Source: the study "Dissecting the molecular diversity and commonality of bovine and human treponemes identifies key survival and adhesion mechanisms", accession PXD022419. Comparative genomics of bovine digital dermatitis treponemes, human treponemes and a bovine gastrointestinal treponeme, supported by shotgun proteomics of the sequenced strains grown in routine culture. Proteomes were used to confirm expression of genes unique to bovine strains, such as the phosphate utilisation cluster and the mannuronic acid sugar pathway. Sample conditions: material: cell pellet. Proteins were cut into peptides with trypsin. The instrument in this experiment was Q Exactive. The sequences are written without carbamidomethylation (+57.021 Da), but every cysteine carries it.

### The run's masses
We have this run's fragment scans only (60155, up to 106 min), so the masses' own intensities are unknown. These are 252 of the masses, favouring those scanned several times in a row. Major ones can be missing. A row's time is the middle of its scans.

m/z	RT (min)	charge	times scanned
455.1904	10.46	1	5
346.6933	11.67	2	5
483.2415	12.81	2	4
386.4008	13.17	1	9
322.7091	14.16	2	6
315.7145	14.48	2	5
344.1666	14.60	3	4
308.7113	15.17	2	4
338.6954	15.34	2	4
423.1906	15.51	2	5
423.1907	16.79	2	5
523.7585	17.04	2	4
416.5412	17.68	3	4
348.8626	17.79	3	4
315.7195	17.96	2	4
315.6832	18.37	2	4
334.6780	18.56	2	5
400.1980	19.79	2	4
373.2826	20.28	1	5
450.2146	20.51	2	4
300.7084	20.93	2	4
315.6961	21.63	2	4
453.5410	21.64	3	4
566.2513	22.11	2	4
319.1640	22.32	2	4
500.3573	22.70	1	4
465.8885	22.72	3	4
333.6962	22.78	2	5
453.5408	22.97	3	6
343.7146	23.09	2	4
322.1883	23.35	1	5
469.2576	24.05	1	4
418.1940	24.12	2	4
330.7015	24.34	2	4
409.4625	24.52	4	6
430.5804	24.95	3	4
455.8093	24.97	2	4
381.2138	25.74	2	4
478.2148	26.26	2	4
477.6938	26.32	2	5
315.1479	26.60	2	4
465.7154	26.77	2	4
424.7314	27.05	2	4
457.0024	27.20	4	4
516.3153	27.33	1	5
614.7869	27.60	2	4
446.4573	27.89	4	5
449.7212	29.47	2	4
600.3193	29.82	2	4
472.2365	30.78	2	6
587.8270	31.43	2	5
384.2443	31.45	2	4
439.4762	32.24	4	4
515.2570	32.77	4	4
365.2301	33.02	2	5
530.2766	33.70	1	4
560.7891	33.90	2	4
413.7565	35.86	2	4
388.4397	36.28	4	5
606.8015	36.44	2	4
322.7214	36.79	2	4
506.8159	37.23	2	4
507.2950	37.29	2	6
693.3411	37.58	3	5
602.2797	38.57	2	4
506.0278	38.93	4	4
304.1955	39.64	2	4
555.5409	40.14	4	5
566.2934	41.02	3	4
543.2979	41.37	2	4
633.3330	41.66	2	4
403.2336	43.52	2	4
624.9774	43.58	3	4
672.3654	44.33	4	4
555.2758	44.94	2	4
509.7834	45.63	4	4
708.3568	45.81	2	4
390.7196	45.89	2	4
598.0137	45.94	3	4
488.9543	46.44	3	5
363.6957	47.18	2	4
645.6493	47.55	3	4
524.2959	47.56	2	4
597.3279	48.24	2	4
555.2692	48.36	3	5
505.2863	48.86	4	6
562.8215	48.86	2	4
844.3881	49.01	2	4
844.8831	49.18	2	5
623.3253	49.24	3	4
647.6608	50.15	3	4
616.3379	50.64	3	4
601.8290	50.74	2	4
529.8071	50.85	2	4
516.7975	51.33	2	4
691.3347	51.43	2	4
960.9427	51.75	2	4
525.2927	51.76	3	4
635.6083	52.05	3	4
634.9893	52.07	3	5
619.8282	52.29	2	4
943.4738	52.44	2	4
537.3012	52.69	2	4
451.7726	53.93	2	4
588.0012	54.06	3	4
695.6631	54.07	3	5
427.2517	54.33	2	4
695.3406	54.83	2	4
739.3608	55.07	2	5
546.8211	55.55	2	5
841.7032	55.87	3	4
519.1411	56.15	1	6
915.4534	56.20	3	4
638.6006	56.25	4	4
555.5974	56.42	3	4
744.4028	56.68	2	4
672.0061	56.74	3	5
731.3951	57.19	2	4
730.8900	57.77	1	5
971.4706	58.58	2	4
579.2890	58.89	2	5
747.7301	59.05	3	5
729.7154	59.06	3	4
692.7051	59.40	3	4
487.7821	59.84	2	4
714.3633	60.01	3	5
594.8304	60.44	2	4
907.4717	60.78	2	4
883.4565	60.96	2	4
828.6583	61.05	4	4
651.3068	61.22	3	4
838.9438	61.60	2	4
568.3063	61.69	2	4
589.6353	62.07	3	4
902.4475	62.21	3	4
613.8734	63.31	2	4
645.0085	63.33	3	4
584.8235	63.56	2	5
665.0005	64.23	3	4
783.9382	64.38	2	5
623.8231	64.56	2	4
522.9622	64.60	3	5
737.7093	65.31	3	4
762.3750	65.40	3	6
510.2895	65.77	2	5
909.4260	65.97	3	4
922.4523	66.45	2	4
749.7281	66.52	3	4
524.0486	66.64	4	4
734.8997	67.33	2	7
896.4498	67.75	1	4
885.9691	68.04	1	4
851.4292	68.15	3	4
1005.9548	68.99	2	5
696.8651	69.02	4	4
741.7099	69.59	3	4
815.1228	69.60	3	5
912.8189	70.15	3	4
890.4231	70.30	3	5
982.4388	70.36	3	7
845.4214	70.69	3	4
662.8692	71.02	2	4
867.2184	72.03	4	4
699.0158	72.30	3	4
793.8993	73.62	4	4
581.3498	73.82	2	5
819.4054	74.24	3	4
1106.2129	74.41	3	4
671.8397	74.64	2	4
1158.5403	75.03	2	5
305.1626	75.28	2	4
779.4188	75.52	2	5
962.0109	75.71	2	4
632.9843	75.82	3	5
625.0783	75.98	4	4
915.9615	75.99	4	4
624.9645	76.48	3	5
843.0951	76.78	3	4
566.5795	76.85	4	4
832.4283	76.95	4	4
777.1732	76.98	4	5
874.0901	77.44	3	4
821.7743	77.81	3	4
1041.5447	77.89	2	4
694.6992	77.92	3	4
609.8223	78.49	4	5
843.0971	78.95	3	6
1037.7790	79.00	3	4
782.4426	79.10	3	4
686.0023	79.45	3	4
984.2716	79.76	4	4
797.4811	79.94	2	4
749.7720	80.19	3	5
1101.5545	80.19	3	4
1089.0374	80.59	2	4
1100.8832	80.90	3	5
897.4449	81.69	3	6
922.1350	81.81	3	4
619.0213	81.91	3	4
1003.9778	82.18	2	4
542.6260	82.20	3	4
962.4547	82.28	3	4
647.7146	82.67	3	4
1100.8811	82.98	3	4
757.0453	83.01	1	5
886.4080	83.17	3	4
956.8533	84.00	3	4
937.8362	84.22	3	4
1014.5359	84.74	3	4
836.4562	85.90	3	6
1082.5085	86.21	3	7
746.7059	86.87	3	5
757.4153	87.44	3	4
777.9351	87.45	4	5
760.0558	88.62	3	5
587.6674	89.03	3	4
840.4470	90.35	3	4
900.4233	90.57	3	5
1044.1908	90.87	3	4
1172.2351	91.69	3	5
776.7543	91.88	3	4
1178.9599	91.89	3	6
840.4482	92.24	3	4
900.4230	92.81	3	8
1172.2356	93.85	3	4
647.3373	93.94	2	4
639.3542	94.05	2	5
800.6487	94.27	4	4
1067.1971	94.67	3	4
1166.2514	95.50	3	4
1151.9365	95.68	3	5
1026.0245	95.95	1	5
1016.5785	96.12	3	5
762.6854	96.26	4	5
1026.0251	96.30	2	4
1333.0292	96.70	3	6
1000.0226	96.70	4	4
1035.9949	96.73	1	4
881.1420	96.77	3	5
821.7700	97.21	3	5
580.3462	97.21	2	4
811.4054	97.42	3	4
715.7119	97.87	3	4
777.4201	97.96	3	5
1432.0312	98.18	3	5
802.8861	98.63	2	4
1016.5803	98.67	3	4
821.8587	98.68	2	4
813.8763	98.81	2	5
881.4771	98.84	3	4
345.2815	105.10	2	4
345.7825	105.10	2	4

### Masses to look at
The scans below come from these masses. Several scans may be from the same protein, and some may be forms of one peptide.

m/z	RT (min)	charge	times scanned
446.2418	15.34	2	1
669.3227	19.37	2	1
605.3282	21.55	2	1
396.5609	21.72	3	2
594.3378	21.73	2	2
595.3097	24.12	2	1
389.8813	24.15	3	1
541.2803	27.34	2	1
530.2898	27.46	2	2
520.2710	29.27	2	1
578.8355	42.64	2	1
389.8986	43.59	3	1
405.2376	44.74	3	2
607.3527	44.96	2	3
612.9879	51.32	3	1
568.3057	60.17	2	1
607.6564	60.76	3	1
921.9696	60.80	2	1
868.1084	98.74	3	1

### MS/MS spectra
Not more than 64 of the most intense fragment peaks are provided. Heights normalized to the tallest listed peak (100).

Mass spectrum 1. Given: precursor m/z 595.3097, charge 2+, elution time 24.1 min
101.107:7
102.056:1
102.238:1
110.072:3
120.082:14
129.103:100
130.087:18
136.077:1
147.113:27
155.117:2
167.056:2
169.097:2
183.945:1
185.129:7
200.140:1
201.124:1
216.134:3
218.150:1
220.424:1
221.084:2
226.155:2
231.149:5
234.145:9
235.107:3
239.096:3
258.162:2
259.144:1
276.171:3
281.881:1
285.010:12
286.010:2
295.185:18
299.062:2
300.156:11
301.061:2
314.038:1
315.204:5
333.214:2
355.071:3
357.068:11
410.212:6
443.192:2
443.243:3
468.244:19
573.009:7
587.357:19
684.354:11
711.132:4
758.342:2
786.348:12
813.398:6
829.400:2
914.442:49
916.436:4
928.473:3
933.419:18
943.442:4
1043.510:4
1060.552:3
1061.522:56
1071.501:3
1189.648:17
Peak labels: a1 = 101.107 | imm E = 102.056 | imm F = 120.082 | y1-H2O = 129.103 | y1-NH3 = 130.087 | y1 = 147.113 | y2-H2O = 216.134 | y2 = 234.145 | b2-H2O = 258.162 | b2-NH3 = 259.144 | b2 = 276.171 | y3-H2O = 315.204 | y3 = 333.214 | y6 = 684.354 | b6 = 758.342 | y7 = 813.398 | y8 = 914.442 | b9 = 1043.510 | y9 = 1061.522
Proposed sequence: KFTETEVVSK and a sodium ion in place of a proton (+21.982 Da), position not fixed by the fragments 0.90

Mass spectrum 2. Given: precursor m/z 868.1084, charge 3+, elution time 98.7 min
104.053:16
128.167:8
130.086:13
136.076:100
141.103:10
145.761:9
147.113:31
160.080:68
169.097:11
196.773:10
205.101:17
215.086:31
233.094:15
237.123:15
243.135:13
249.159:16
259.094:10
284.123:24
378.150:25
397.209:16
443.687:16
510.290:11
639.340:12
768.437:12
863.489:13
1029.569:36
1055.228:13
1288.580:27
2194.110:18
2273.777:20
Peak labels: no ion series assigned
Proposed sequence: not identified

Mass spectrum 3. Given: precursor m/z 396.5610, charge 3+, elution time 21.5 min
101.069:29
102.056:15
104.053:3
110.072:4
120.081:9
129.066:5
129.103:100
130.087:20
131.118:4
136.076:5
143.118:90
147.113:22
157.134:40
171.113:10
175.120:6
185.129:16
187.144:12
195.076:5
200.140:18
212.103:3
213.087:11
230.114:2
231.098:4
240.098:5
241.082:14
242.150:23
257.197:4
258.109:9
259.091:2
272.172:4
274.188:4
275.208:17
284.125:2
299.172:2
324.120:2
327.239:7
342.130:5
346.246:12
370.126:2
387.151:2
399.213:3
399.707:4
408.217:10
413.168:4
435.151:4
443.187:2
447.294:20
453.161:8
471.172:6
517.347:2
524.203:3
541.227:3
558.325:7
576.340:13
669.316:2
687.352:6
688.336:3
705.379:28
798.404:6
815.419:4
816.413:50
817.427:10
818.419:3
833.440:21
Peak labels: imm E = 102.056 | y1-H2O = 129.103 | y1-NH3 = 130.087 | y1 = 147.113 | a2 = 157.134 | b2 = 185.129 | b3 = 242.150 | y2-H2O = 257.197 | y2 = 275.208 | int(GIQ) = 299.172 | y3 = 346.246 | int(QEE) = 387.151 | y7-H2O++ = 408.217 | y4 = 447.294 | y5-H2O = 558.325 | y5 = 576.340 | y6 = 705.379 | y7-NH3 = 816.413 | y7 = 833.440
Proposed sequence: LAGIQEETAKK 0.99

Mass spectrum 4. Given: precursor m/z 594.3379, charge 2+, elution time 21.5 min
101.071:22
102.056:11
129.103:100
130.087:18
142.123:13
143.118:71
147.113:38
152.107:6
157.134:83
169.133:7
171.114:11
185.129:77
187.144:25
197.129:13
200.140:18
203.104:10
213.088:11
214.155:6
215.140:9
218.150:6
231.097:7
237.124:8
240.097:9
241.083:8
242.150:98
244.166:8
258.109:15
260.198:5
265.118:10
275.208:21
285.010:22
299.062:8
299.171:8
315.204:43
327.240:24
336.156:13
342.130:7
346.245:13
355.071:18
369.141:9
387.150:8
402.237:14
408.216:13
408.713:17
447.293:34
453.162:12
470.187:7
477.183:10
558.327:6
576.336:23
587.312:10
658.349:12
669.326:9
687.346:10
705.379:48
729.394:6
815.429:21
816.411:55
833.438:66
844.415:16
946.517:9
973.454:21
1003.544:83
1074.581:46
The same neutral mass as scan 3, in a different charge state and at about the same time. Shared peaks include that scan's b3, y1, y2, y3, y4, y5, y6 and y7.
Peak labels: imm Q = 101.071 | imm E = 102.056 | y1-H2O = 129.103 | y1-NH3 = 130.087 | int(GI-CO) = 143.118 | y1 = 147.113 | a2 = 157.134 | int(GI) = 171.114 | b2 = 185.129 | int(AK) = 200.140 | int(ET-CO) = 203.104 | int(ET-H2O) = 213.088 | a3 = 214.155 | int(ET) = 231.097 | int(QE-H2O) = 240.097 | b3 = 242.150 | int(QE) = 258.109 | y2 = 275.208 | int(GIQ) = 299.171 | y3 = 346.245 | int(QEE-H2O) = 369.141 | int(QEE) = 387.150 | y7-H2O++ = 408.216 | y7-NH3++ = 408.713 | y4 = 447.293 | y5-H2O = 558.327 | y5 = 576.336 | y6 = 705.379 | y7-H2O = 815.429 | y7-NH3 = 816.411 | y7 = 833.438 | y8 = 946.517 | y9 = 1003.544 | y10 = 1074.581
Proposed sequence: LAGIQEETAKK 0.99
Apparently also in the isolation window: LTEDAANASPAK (2+), giving b2 = 215.140 | y2 = 218.150 | y3 = 315.204 | y4 = 402.237 | y6 = 587.312 | y7 = 658.349 | y8 = 729.394 | y9 = 844.415 | y10 = 973.454

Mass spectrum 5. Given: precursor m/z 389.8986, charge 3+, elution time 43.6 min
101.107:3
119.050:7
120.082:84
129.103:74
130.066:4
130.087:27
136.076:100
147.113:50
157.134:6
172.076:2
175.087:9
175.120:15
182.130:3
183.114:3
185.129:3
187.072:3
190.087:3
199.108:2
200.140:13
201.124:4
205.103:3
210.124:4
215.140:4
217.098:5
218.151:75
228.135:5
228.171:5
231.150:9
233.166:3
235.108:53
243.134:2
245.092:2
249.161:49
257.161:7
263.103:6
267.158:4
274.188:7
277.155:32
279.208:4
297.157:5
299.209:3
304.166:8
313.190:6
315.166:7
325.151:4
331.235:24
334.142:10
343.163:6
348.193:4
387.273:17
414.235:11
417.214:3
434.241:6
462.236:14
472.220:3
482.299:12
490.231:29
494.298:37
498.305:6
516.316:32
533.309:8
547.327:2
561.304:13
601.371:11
Peak labels: imm K = 101.107 | imm F = 120.082 | y1-H2O = 129.103 | y1-NH3 = 130.087 | imm Y = 136.076 | y1 = 147.113 | int(LA-CO) = 157.134 | int(LA) = 185.129 | int(AD) = 187.072 | b4-NH3++ = 199.108 | y2-H2O = 200.140 | y2-NH3 = 201.124 | y2 = 218.151 | b2 = 228.171 | int(DF-CO) = 235.108 | int(IY-CO) = 249.161 | int(DF) = 263.103 | int(IY) = 277.155 | b3 = 299.209 | int(KAD) = 315.166 | y3 = 331.235 | int(ADF) = 334.142 | int(YLA) = 348.193 | b4 = 414.235 | int(KADF) = 462.236 | y4 = 494.298 | a5 = 533.309 | b5 = 561.304
Proposed sequence: VKADFIYLAK 0.99

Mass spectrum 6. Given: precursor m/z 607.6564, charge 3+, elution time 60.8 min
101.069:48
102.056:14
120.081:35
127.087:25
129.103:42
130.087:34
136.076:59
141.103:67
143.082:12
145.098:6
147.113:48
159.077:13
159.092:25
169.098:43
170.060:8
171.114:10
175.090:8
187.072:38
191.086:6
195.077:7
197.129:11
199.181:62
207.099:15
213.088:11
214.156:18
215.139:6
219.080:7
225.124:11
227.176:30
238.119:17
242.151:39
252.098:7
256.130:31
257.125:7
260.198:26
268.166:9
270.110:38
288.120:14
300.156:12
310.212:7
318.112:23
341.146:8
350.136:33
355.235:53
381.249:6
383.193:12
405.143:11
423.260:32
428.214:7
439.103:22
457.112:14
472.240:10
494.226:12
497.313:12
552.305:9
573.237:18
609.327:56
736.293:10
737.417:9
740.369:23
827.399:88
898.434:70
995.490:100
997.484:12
Peak labels: imm E = 102.056 | y1-H2O = 129.103 | y1-NH3 = 130.087 | imm Y = 136.076 | int(AP-CO) = 141.103 | y1 = 147.113 | int(AS) = 159.077 | int(AP) = 169.098 | int(LG) = 171.114 | int(GE) = 187.072 | int(SM-CO) = 191.086 | a2 = 199.181 | int(LQ-CO) = 214.156 | int(SM) = 219.080 | b2 = 227.176 | int(PAS-H2O) = 238.119 | int(LQ) = 242.151 | int(PAS) = 256.130 | y2 = 260.198 | int(GET-H2O) = 270.110 | int(GET) = 288.120 | int(LGE) = 300.156 | int(MGE) = 318.112 | int(GEY) = 350.136 | b3 = 355.235 | int(SMGE) = 405.143 | y3 = 423.260 | int(QLGE) = 428.214 | y4 = 552.305 | int(PASMGE) = 573.237 | y5 = 609.327 | b7-H2O = 737.417 | y6 = 740.369 | y7 = 827.399 | y8 = 898.434 | y9 = 995.490
Proposed sequence: ILQLGETAPASMGEYLK 0.99

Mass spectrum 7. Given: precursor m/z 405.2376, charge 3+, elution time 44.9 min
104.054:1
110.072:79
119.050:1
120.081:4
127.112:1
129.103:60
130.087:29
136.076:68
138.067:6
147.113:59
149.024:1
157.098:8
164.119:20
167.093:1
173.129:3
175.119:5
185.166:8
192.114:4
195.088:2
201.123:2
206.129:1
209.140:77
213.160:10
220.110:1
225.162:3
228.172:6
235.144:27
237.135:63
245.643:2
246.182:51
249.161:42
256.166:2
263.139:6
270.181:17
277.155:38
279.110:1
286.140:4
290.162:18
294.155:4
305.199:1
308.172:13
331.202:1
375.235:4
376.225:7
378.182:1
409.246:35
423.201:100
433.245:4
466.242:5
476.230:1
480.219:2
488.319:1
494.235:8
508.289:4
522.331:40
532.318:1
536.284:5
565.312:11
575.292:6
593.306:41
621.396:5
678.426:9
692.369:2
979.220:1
Peak labels: imm H = 110.072 | y1-H2O = 129.103 | y1-NH3 = 130.087 | imm Y = 136.076 | y1 = 147.113 | int(GV) = 157.098 | int(VL-CO) = 185.166 | a2 = 209.140 | int(VL) = 213.160 | y2-H2O = 228.172 | int(YV-CO) = 235.144 | b2 = 237.135 | y2 = 246.182 | int(LY-CO) = 249.161 | int(YV) = 263.139 | int(LGV) = 270.181 | int(LY) = 277.155 | int(VAD) = 286.140 | b3-H2O = 290.162 | b3 = 308.172 | y6-NH3++ = 331.202 | int(VLY) = 376.225 | y3 = 409.246 | b4 = 423.201 | int(GVLY) = 433.245 | a5 = 508.289 | y4 = 522.331 | b5 = 536.284 | a6 = 565.312 | b6-H2O = 575.292 | b6 = 593.306 | y5 = 621.396 | y6 = 678.426 | b7 = 692.369
Proposed sequence: HVADLGVLYVK 0.99

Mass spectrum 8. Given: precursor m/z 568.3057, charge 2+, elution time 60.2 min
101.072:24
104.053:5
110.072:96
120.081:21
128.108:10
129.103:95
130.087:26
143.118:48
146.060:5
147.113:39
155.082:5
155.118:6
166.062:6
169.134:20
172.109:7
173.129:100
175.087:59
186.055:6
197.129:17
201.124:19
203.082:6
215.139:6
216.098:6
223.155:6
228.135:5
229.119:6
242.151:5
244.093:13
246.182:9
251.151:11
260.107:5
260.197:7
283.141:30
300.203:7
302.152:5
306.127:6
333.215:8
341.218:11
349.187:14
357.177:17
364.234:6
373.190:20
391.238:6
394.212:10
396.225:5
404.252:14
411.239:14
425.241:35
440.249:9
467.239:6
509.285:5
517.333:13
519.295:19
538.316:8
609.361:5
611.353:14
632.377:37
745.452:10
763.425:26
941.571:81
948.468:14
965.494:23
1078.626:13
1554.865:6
Peak labels: imm M = 104.053 | y1-H2O = 129.103 | y1-NH3 = 130.087 | a2 = 143.118 | y1 = 147.113 | int(LGA) = 242.151 | int(GAM) = 260.107 | y2 = 260.197 | int(MLG) = 302.152 | b3 = 373.190 | y3 = 391.238 | y5 = 519.295 | y6 = 632.377 | y7 = 763.425 | y8-NH3 = 948.468 | y8 = 965.494
Proposed sequence: AVW(+15.99)MLGAMLK 0.70; or AVWM(+15.99)LGAMLK 0.30
Apparently also in the isolation window: TVKPGQLNEILHPVIDIASVK (4+), giving b2 = 201.124 | y2 = 246.182 | y3 = 333.215 | y4 = 404.252 | y5 = 517.333 | b6 = 611.353 | y9 = 941.571 | y10 = 1078.626

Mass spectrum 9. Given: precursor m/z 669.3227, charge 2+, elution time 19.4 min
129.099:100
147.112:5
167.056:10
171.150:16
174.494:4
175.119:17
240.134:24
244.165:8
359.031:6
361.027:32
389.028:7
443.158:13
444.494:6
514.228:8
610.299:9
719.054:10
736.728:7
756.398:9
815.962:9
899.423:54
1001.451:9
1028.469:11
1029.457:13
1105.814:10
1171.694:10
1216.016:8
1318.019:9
Peak labels: no ion series assigned
Proposed sequence: no confident match

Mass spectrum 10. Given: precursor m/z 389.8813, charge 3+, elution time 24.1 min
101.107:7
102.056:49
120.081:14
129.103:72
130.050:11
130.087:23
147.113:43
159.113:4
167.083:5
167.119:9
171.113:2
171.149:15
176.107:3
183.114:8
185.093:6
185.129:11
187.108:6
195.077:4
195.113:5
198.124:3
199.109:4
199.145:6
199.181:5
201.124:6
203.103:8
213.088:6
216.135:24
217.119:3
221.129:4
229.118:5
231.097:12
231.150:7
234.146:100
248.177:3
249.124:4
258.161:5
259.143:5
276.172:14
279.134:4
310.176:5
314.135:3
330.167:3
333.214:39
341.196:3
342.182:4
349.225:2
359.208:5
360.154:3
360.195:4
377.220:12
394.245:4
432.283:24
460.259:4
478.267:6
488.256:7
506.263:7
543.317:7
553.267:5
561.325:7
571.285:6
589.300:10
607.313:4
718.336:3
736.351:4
Relative to scan 1, this peptide measures about 21.98 Da lighter. The peaks in common include scan 1's b2, y1, y2 and y3. Moved by the same mass: that scan's b6 to 736.351.
Peak labels: a1 = 101.107 | imm E = 102.056 | imm F = 120.081 | y1-H2O = 129.103 | y1-NH3 = 130.087 | y1 = 147.113 | int(VS-CO) = 159.113 | int(VV-CO) = 171.149 | int(VS) = 187.108 | int(VV) = 199.145 | int(EV-CO) = 201.124 | int(TE-CO) = 203.103 | int(TE-H2O) = 213.088 | y2-H2O = 216.135 | y2-NH3 = 217.119 | int(FT-CO) = 221.129 | int(EV) = 229.118 | int(TE) = 231.097 | y2 = 234.146 | a2 = 248.177 | int(FT) = 249.124 | b2-H2O = 258.161 | b2-NH3 = 259.143 | b2 = 276.172 | int(TEV) = 330.167 | y3 = 333.214 | a3 = 349.225 | b3-H2O = 359.208 | b3-NH3 = 360.195 | b3 = 377.220 | y4 = 432.283 | a4 = 478.267 | b4-H2O = 488.256 | b4 = 506.263 | y5-H2O = 543.317 | y5 = 561.325 | b5-H2O = 589.300 | b5 = 607.313 | b6 = 736.351
Proposed sequence: KFTETEVVSK 0.99

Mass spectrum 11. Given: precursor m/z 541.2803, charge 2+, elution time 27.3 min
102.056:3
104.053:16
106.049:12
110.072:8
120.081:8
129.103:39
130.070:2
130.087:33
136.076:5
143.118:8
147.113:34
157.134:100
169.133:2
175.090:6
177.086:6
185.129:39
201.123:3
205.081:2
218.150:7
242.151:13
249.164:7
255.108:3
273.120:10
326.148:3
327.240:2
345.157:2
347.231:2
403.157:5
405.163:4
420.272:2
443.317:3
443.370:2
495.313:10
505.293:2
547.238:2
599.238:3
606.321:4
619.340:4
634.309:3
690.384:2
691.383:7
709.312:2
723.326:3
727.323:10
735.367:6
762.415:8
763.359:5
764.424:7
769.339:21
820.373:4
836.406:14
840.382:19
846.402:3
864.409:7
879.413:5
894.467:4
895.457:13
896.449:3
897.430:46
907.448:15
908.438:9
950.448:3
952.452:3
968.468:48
Relative to scan 3, the neutral mass is about 106.12 Da lighter. Shared peaks include that scan's b2, b3 and y1. Shifted by that mass: that scan's y7 to 727.323 (y6 here).
Peak labels: imm E = 102.056 | y1-H2O = 129.103 | y1-NH3 = 130.087 | y1 = 147.113 | a2 = 157.134 | b2 = 185.129 | y2-NH3 = 201.123 | y2 = 218.150 | b3 = 242.151 | y6-H2O = 709.312 | y6 = 727.323 | a7 = 735.367 | b7 = 763.359 | b8-H2O = 846.402 | b8 = 864.409 | y8-H2O = 879.413 | y8 = 897.430 | y9-H2O = 950.448 | y9 = 968.468
Proposed sequence: LAGIQEETAK, carrying a sodium ion in place of a proton (+21.982 Da) at an undetermined site 0.90

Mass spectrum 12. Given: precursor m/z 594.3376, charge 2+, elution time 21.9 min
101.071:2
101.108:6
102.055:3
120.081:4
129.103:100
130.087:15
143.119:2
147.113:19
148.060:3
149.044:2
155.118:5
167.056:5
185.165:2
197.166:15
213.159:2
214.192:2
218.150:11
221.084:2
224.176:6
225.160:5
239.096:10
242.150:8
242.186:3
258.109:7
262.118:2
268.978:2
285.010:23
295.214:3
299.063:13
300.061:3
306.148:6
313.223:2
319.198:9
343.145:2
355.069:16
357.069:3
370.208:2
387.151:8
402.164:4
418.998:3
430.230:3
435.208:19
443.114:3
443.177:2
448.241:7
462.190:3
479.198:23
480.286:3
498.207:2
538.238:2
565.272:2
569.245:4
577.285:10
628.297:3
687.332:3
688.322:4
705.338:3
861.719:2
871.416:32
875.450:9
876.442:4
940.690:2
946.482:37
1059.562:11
Peak labels: imm Q = 101.071 | a1 = 101.108 | imm E = 102.055 | y1-H2O = 129.103 | y1-NH3 = 130.087 | y1 = 147.113 | a2 = 214.192 | y2 = 218.150 | b2-H2O = 224.176 | b2-NH3 = 225.160 | int(LAG) = 242.150 | b2 = 242.186 | b3-H2O = 295.214 | b3 = 313.223 | y3 = 319.198 | int(AGIQ) = 370.208 | int(QEE) = 387.151 | y4-H2O = 430.230 | y4 = 448.241 | y5 = 577.285 | y6-H2O = 687.332 | y6-NH3 = 688.322 | y6 = 705.338 | y8 = 875.450 | y9 = 946.482 | y10 = 1059.562
Proposed sequence: KLAGIQEETAK 0.99

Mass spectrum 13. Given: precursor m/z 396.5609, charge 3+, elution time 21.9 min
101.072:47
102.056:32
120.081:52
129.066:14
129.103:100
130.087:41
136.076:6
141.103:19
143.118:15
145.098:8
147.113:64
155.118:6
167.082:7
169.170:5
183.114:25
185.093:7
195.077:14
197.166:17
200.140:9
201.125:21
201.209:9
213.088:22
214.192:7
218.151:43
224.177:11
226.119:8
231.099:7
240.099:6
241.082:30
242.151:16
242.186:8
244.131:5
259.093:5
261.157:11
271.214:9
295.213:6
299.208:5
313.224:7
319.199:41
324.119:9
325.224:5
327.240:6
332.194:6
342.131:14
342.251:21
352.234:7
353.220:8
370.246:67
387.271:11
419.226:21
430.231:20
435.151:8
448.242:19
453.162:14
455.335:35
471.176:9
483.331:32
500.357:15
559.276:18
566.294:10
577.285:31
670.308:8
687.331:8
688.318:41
The same neutral mass as scan 12, at another charge and at about the same time. Shared peaks include that scan's b2, b3, y1, y2, y3, y4 and y5.
Peak labels: imm Q = 101.072 | imm E = 102.056 | int(AG) = 129.066 | y1-H2O = 129.103 | y1-NH3 = 130.087 | y1 = 147.113 | y2-H2O = 200.140 | y2-NH3 = 201.125 | int(ET-H2O) = 213.088 | a2 = 214.192 | y2 = 218.151 | b2-H2O = 224.177 | int(ET) = 231.099 | int(EE-H2O) = 241.082 | int(IQ) = 242.151 | b2 = 242.186 | int(EE) = 259.093 | b3-H2O = 295.213 | b3 = 313.224 | y3 = 319.199 | a4 = 342.251 | b4-H2O = 352.234 | b4-NH3 = 353.220 | b4 = 370.246 | y4-H2O = 430.231 | y4 = 448.242 | a5 = 455.335 | b5 = 483.331 | y5-H2O = 559.276 | y5 = 577.285 | y6-H2O = 687.331 | y6-NH3 = 688.318
Proposed sequence: KLAGIQEETAK 0.99

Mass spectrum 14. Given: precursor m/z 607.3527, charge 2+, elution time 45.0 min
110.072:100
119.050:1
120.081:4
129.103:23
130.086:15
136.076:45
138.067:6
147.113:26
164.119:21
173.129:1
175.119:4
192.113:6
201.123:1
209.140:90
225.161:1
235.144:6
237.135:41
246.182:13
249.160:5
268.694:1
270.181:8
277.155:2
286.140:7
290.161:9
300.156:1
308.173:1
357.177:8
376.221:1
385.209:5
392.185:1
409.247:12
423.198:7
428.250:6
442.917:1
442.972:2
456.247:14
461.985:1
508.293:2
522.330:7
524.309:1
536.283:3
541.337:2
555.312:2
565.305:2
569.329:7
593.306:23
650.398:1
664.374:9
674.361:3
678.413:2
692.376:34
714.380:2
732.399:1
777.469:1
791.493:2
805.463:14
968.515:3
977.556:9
The same neutral mass as scan 7, in a different charge state and at about the same time. Shared peaks include that scan's b5, b6, b7, y1, y2, y3, y4 and y6.
Peak labels: imm H = 110.072 | y1-H2O = 129.103 | y1-NH3 = 130.086 | imm Y = 136.076 | y1 = 147.113 | a2 = 209.140 | b2 = 237.135 | y2 = 246.182 | int(LY-CO) = 249.160 | int(LGV) = 270.181 | int(LY) = 277.155 | int(VAD) = 286.140 | b3-H2O = 290.161 | int(ADL) = 300.156 | b3 = 308.173 | int(ADLG) = 357.177 | int(VLY) = 376.221 | int(DLGV) = 385.209 | y3 = 409.247 | b4 = 423.198 | a5 = 508.293 | y4 = 522.330 | b5 = 536.283 | b6 = 593.306 | a7 = 664.374 | b7-H2O = 674.361 | y6 = 678.413 | b7 = 692.376 | a8 = 777.469 | y7 = 791.493 | b8 = 805.463 | b9 = 968.515 | y9 = 977.556
Proposed sequence: HVADLGVLYVK 0.99

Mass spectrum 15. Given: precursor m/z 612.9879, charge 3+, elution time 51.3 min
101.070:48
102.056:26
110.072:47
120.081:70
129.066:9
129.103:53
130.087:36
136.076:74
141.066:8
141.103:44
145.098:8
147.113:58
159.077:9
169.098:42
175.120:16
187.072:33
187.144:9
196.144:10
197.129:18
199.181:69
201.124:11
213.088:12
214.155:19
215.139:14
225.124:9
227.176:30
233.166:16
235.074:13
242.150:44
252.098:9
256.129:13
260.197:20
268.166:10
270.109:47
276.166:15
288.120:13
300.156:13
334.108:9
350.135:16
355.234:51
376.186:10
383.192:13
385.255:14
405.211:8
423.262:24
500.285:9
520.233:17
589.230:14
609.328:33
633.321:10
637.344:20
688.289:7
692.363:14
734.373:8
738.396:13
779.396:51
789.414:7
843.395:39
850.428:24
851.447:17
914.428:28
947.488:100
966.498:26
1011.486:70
Compared with scan 6, the neutral mass is about 15.99 Da heavier. The peaks in common include scan 6's b2, b3, y1, y2, y3 and y5. Moved by the same mass: scan 6's y7 to 843.395, y8 to 914.428, y9 to 1011.486.
Peak labels: imm Q = 101.070 | imm E = 102.056 | y1-H2O = 129.103 | y1-NH3 = 130.087 | imm Y = 136.076 | y1 = 147.113 | a2 = 199.181 | b2 = 227.176 | int(PAS) = 256.129 | y2 = 260.197 | int(GET-H2O) = 270.109 | int(GET) = 288.120 | int(M(+15.99)GE) = 334.108 | int(GEY) = 350.135 | b3 = 355.234 | y3 = 423.262 | int(PASM(+15.99)GE) = 589.230 | y5 = 609.328 | y6-CH4SO = 692.363 | y7-CH4SO = 779.396 | y7 = 843.395 | y8-CH4SO = 850.428 | y8 = 914.428 | y9-CH4SO = 947.488 | y9 = 1011.486
Proposed sequence: ILQLGETAPASM(+15.99)GEYLK 0.99
Apparently also in the isolation window: EGLIHKEFFTIDETR (3+), giving y1 = 175.120 | b2 = 187.072 | y2 = 276.166 | b3 = 300.156 | y3 = 405.211 | y5 = 633.321 | y6 = 734.373

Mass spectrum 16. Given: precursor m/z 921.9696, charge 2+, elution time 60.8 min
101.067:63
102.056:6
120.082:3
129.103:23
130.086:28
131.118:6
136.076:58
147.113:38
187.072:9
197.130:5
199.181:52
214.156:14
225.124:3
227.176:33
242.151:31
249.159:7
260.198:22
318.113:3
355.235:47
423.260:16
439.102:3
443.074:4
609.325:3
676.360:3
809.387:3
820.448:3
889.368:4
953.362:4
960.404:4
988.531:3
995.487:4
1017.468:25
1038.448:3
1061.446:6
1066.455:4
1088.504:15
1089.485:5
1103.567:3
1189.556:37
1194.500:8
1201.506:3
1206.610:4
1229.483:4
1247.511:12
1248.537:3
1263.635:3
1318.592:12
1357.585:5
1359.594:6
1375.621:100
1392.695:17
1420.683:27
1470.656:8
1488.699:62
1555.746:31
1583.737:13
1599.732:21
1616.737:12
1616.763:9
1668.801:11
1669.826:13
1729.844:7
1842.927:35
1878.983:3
Against scan 6, this peptide measures about 21.98 Da heavier. Shared peaks include scan 6's b2, b3, y1, y2, y3, y5 and y9.
Peak labels: imm E = 102.056 | y1-H2O = 129.103 | y1-NH3 = 130.086 | imm Y = 136.076 | y1 = 147.113 | int(GE) = 187.072 | a2 = 199.181 | int(LQ-CO) = 214.156 | b2 = 227.176 | int(LQ) = 242.151 | y2 = 260.198 | int(MGE) = 318.113 | b3 = 355.235 | y3 = 423.260 | y5 = 609.325 | b6 = 676.360 | y7-H2O = 809.387 | y9 = 995.487 | b11 = 1103.567 | y12 = 1318.592 | y13 = 1375.621 | b14 = 1420.683 | y14 = 1488.699 | a15 = 1555.746 | b15 = 1583.737 | y15-NH3 = 1599.732 | y15 = 1616.763 | y16 = 1729.844 | parent = 1842.927
Proposed sequence: ILQLGETAPASMGEYLK with a sodium ion in place of a proton (+21.982 Da); the site is not settled 0.90

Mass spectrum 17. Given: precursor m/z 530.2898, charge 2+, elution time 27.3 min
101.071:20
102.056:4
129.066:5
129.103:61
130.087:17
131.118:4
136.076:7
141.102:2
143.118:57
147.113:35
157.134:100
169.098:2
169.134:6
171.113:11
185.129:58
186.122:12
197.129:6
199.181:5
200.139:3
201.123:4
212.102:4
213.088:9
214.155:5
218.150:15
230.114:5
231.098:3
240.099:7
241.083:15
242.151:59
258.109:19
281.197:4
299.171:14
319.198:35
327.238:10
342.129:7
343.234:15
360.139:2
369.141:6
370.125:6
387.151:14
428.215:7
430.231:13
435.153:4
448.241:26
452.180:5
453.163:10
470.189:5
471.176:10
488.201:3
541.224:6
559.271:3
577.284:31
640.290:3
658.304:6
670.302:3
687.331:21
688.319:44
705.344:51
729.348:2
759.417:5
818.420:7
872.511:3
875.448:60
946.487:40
Against scan 11, this peptide measures about 21.98 Da lighter. Recurring here: that scan's b2, b3, y1 and y2. Moved by the same mass: scan 11's y6 to 705.344, y8 to 875.448, y9 to 946.487.
Peak labels: imm Q = 101.071 | imm E = 102.056 | int(AG) = 129.066 | y1-H2O = 129.103 | y1-NH3 = 130.087 | int(GI-CO) = 143.118 | y1 = 147.113 | a2 = 157.134 | int(GI) = 171.113 | b2 = 185.129 | y2-H2O = 200.139 | y2-NH3 = 201.123 | int(ET-H2O) = 213.088 | a3 = 214.155 | y2 = 218.150 | int(QE-CO) = 230.114 | int(ET) = 231.098 | int(QE-H2O) = 240.099 | b3 = 242.151 | int(QE) = 258.109 | int(GIQ) = 299.171 | y3 = 319.198 | int(EET-H2O) = 342.129 | int(EET) = 360.139 | int(QEE-H2O) = 369.141 | int(QEE) = 387.151 | int(GIQE) = 428.215 | y4-H2O = 430.231 | y4 = 448.241 | int(QEET) = 488.201 | y5-H2O = 559.271 | y5 = 577.284 | y6-H2O = 687.331 | y6-NH3 = 688.319 | y6 = 705.344 | y7 = 818.420 | y8 = 875.448 | y9 = 946.487
Proposed sequence: LAGIQEETAK 0.99

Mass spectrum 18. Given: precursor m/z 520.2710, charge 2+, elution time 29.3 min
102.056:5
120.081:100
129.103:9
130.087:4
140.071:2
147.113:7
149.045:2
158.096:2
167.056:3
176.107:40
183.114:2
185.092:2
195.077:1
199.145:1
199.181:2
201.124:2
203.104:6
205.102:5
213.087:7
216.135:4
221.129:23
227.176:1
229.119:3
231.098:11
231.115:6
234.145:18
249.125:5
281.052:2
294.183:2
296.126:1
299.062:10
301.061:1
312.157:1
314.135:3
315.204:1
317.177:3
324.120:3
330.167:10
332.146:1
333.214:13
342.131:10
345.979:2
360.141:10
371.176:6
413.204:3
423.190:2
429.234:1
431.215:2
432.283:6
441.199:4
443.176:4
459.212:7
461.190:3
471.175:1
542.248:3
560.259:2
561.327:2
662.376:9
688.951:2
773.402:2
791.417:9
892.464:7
Relative to scan 10, this peptide measures about 128.09 Da lighter. Shared peaks include that scan's y1, y2, y3, y4 and y5. Moved by the same mass: scan 10's b3 to 249.125 (b2 here).
Peak labels: imm E = 102.056 | imm F = 120.081 | y1-H2O = 129.103 | y1-NH3 = 130.087 | y1 = 147.113 | int(VV) = 199.145 | int(EV-CO) = 201.124 | int(TE-CO) = 203.104 | int(TE-H2O) = 213.087 | y2-H2O = 216.135 | a2 = 221.129 | int(EV) = 229.119 | int(TE) = 231.098 | b2-H2O = 231.115 | y2 = 234.145 | b2 = 249.125 | int(TEV-H2O) = 312.157 | int(TET-H2O) = 314.135 | y3-H2O = 315.204 | int(TEV) = 330.167 | int(TET) = 332.146 | y3 = 333.214 | int(ETE-H2O) = 342.131 | int(ETE) = 360.141 | int(TEVV) = 429.234 | y4 = 432.283 | int(ETEV) = 459.212 | int(TETE) = 461.190 | y5 = 561.327 | y6 = 662.376 | y7-H2O = 773.402 | y7 = 791.417 | y8 = 892.464
Proposed sequence: FTETEVVSK 0.99

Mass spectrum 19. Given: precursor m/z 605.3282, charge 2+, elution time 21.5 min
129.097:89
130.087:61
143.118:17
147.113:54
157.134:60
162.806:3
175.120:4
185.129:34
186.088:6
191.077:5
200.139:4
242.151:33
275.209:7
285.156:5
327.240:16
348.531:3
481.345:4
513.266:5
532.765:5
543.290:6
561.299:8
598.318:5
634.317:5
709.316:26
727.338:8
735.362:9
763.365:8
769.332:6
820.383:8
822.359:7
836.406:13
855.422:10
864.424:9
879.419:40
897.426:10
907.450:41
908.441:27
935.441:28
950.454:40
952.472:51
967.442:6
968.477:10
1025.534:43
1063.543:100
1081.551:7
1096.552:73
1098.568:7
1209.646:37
Against scan 4, the neutral mass is about 21.98 Da heavier. Shared peaks include that scan's b2, b3, y1 and y2. Moved by the same mass: scan 4's y7 to 855.422, y9 to 1025.534, y10 to 1096.552.
Peak labels: y1-NH3 = 130.087 | y1 = 147.113 | a2 = 157.134 | b2 = 185.129 | int(AK) = 200.139 | b3 = 242.151 | y2 = 275.209 | y9++ = 513.266 | b6 = 634.317 | a7 = 735.362 | b7 = 763.365 | y7 = 855.422 | a9 = 907.450 | b9 = 935.441 | y9 = 1025.534 | b10 = 1063.543 | y10 = 1096.552 | parent = 1209.646
Proposed sequence: LAGIQEETAKK, carrying a sodium ion in place of a proton (+21.982 Da) at an undetermined site 0.90

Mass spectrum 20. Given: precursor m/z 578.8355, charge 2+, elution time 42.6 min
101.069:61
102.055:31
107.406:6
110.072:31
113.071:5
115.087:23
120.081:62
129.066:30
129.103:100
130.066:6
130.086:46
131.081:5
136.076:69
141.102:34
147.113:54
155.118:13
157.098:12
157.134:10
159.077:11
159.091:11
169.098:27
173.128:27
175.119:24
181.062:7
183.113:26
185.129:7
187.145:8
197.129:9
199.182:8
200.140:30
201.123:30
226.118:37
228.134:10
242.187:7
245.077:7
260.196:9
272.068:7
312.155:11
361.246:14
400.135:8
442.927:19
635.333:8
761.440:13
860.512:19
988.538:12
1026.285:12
Peak labels: imm E = 102.055 | y1-H2O = 129.103 | y1-NH3 = 130.086 | a2 = 141.102 | y1 = 147.113 | b2 = 169.098 | y2-H2O = 242.187 | y2 = 260.196 | y3 = 361.246 | y7 = 761.440 | y8 = 860.512
Proposed sequence: APQVESLATLK 0.99

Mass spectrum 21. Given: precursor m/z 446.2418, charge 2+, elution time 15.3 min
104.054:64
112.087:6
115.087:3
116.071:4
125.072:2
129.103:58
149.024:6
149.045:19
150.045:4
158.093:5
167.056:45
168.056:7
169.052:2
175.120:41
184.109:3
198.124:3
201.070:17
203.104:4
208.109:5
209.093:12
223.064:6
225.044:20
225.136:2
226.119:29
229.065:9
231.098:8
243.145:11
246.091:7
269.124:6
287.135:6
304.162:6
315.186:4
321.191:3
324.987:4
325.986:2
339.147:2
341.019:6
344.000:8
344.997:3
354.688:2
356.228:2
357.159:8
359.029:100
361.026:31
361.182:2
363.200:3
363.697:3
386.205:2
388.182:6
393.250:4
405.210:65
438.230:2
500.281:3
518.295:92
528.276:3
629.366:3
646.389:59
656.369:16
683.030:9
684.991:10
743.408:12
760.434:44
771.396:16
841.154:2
Peak labels: imm M = 104.054 | imm R-NH3 = 112.087 | y1-NH3 = 158.093 | y1 = 175.120 | int(TE-CO) = 203.104 | b2-NH3 = 229.065 | int(TE) = 231.098 | int(NK) = 243.145 | b2 = 246.091 | y2-NH3 = 287.135 | y2 = 304.162 | y5-NH3++ = 315.186 | int(NKI) = 356.228 | b3-NH3 = 357.159 | y3-NH3 = 388.182 | y3 = 405.210 | y4-H2O = 500.281 | y4 = 518.295 | y5-NH3 = 629.366 | y5 = 646.389 | y6-NH3 = 743.408 | y6 = 760.434
Proposed sequence: MNKITER 0.99

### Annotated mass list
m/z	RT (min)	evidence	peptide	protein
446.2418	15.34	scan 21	MNKITER	Antigen TyF1 (A0A0B7GSH7)
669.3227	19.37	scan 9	unknown	-
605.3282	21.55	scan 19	LAGIQEETAKK and a sodium ion in place of a proton (+21.982 Da), position not fixed by the fragments	Antigen TyF1 (A0A0B7GSH7)
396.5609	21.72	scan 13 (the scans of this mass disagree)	KLAGIQEETAK	Antigen TyF1 (A0A0B7GSH7)
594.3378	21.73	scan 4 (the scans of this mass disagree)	LAGIQEETAKK	Antigen TyF1 (A0A0B7GSH7)
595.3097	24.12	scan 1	KFTETEVVSK + a sodium ion in place of a proton (+21.982 Da) (site open)	Antigen TyF1 (A0A0B7GSH7)
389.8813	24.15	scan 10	KFTETEVVSK	Antigen TyF1 (A0A0B7GSH7)
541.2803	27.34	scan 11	LAGIQEETAK and a sodium ion in place of a proton (+21.982 Da), position not fixed by the fragments	Antigen TyF1 (A0A0B7GSH7)
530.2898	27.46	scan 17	LAGIQEETAK	Antigen TyF1 (A0A0B7GSH7)
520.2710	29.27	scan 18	FTETEVVSK	Antigen TyF1 (A0A0B7GSH7)
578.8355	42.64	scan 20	APQVESLATLK	Type III restriction endonuclease subunit R (A0AAE6IU09)
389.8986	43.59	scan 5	VKADFIYLAK	Antigen TyF1 (A0A0B7GSH7)
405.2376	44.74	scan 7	HVADLGVLYVK	Antigen TyF1 (A0A0B7GSH7)
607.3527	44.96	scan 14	HVADLGVLYVK	Antigen TyF1 (A0A0B7GSH7)
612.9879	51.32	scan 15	ILQLGETAPASM(+15.99)GEYLK	Antigen TyF1 (A0A0B7GSH7)
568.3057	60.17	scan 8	AVW(+15.99)MLGAMLK (site uncertain)	Antigen TyF1 (A0A0B7GSH7)
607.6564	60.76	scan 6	ILQLGETAPASMGEYLK	Antigen TyF1 (A0A0B7GSH7)
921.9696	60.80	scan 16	ILQLGETAPASMGEYLK + a sodium ion in place of a proton (+21.982 Da) (site open)	Antigen TyF1 (A0A0B7GSH7)
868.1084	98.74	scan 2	unknown	-

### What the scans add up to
- Scans 1, 3, 4, 5, 6, 7, 8, 10, 11, 12, 13, 14, 15, 16, 17, 18, 19 and 21: 10 peptides of Antigen TyF1 (FUT82_14230, A0A0B7GSH7, Treponema phagedenis). These scans cover residues 1-7, 11-21, 59-105 and 136-145 of its 145 residues.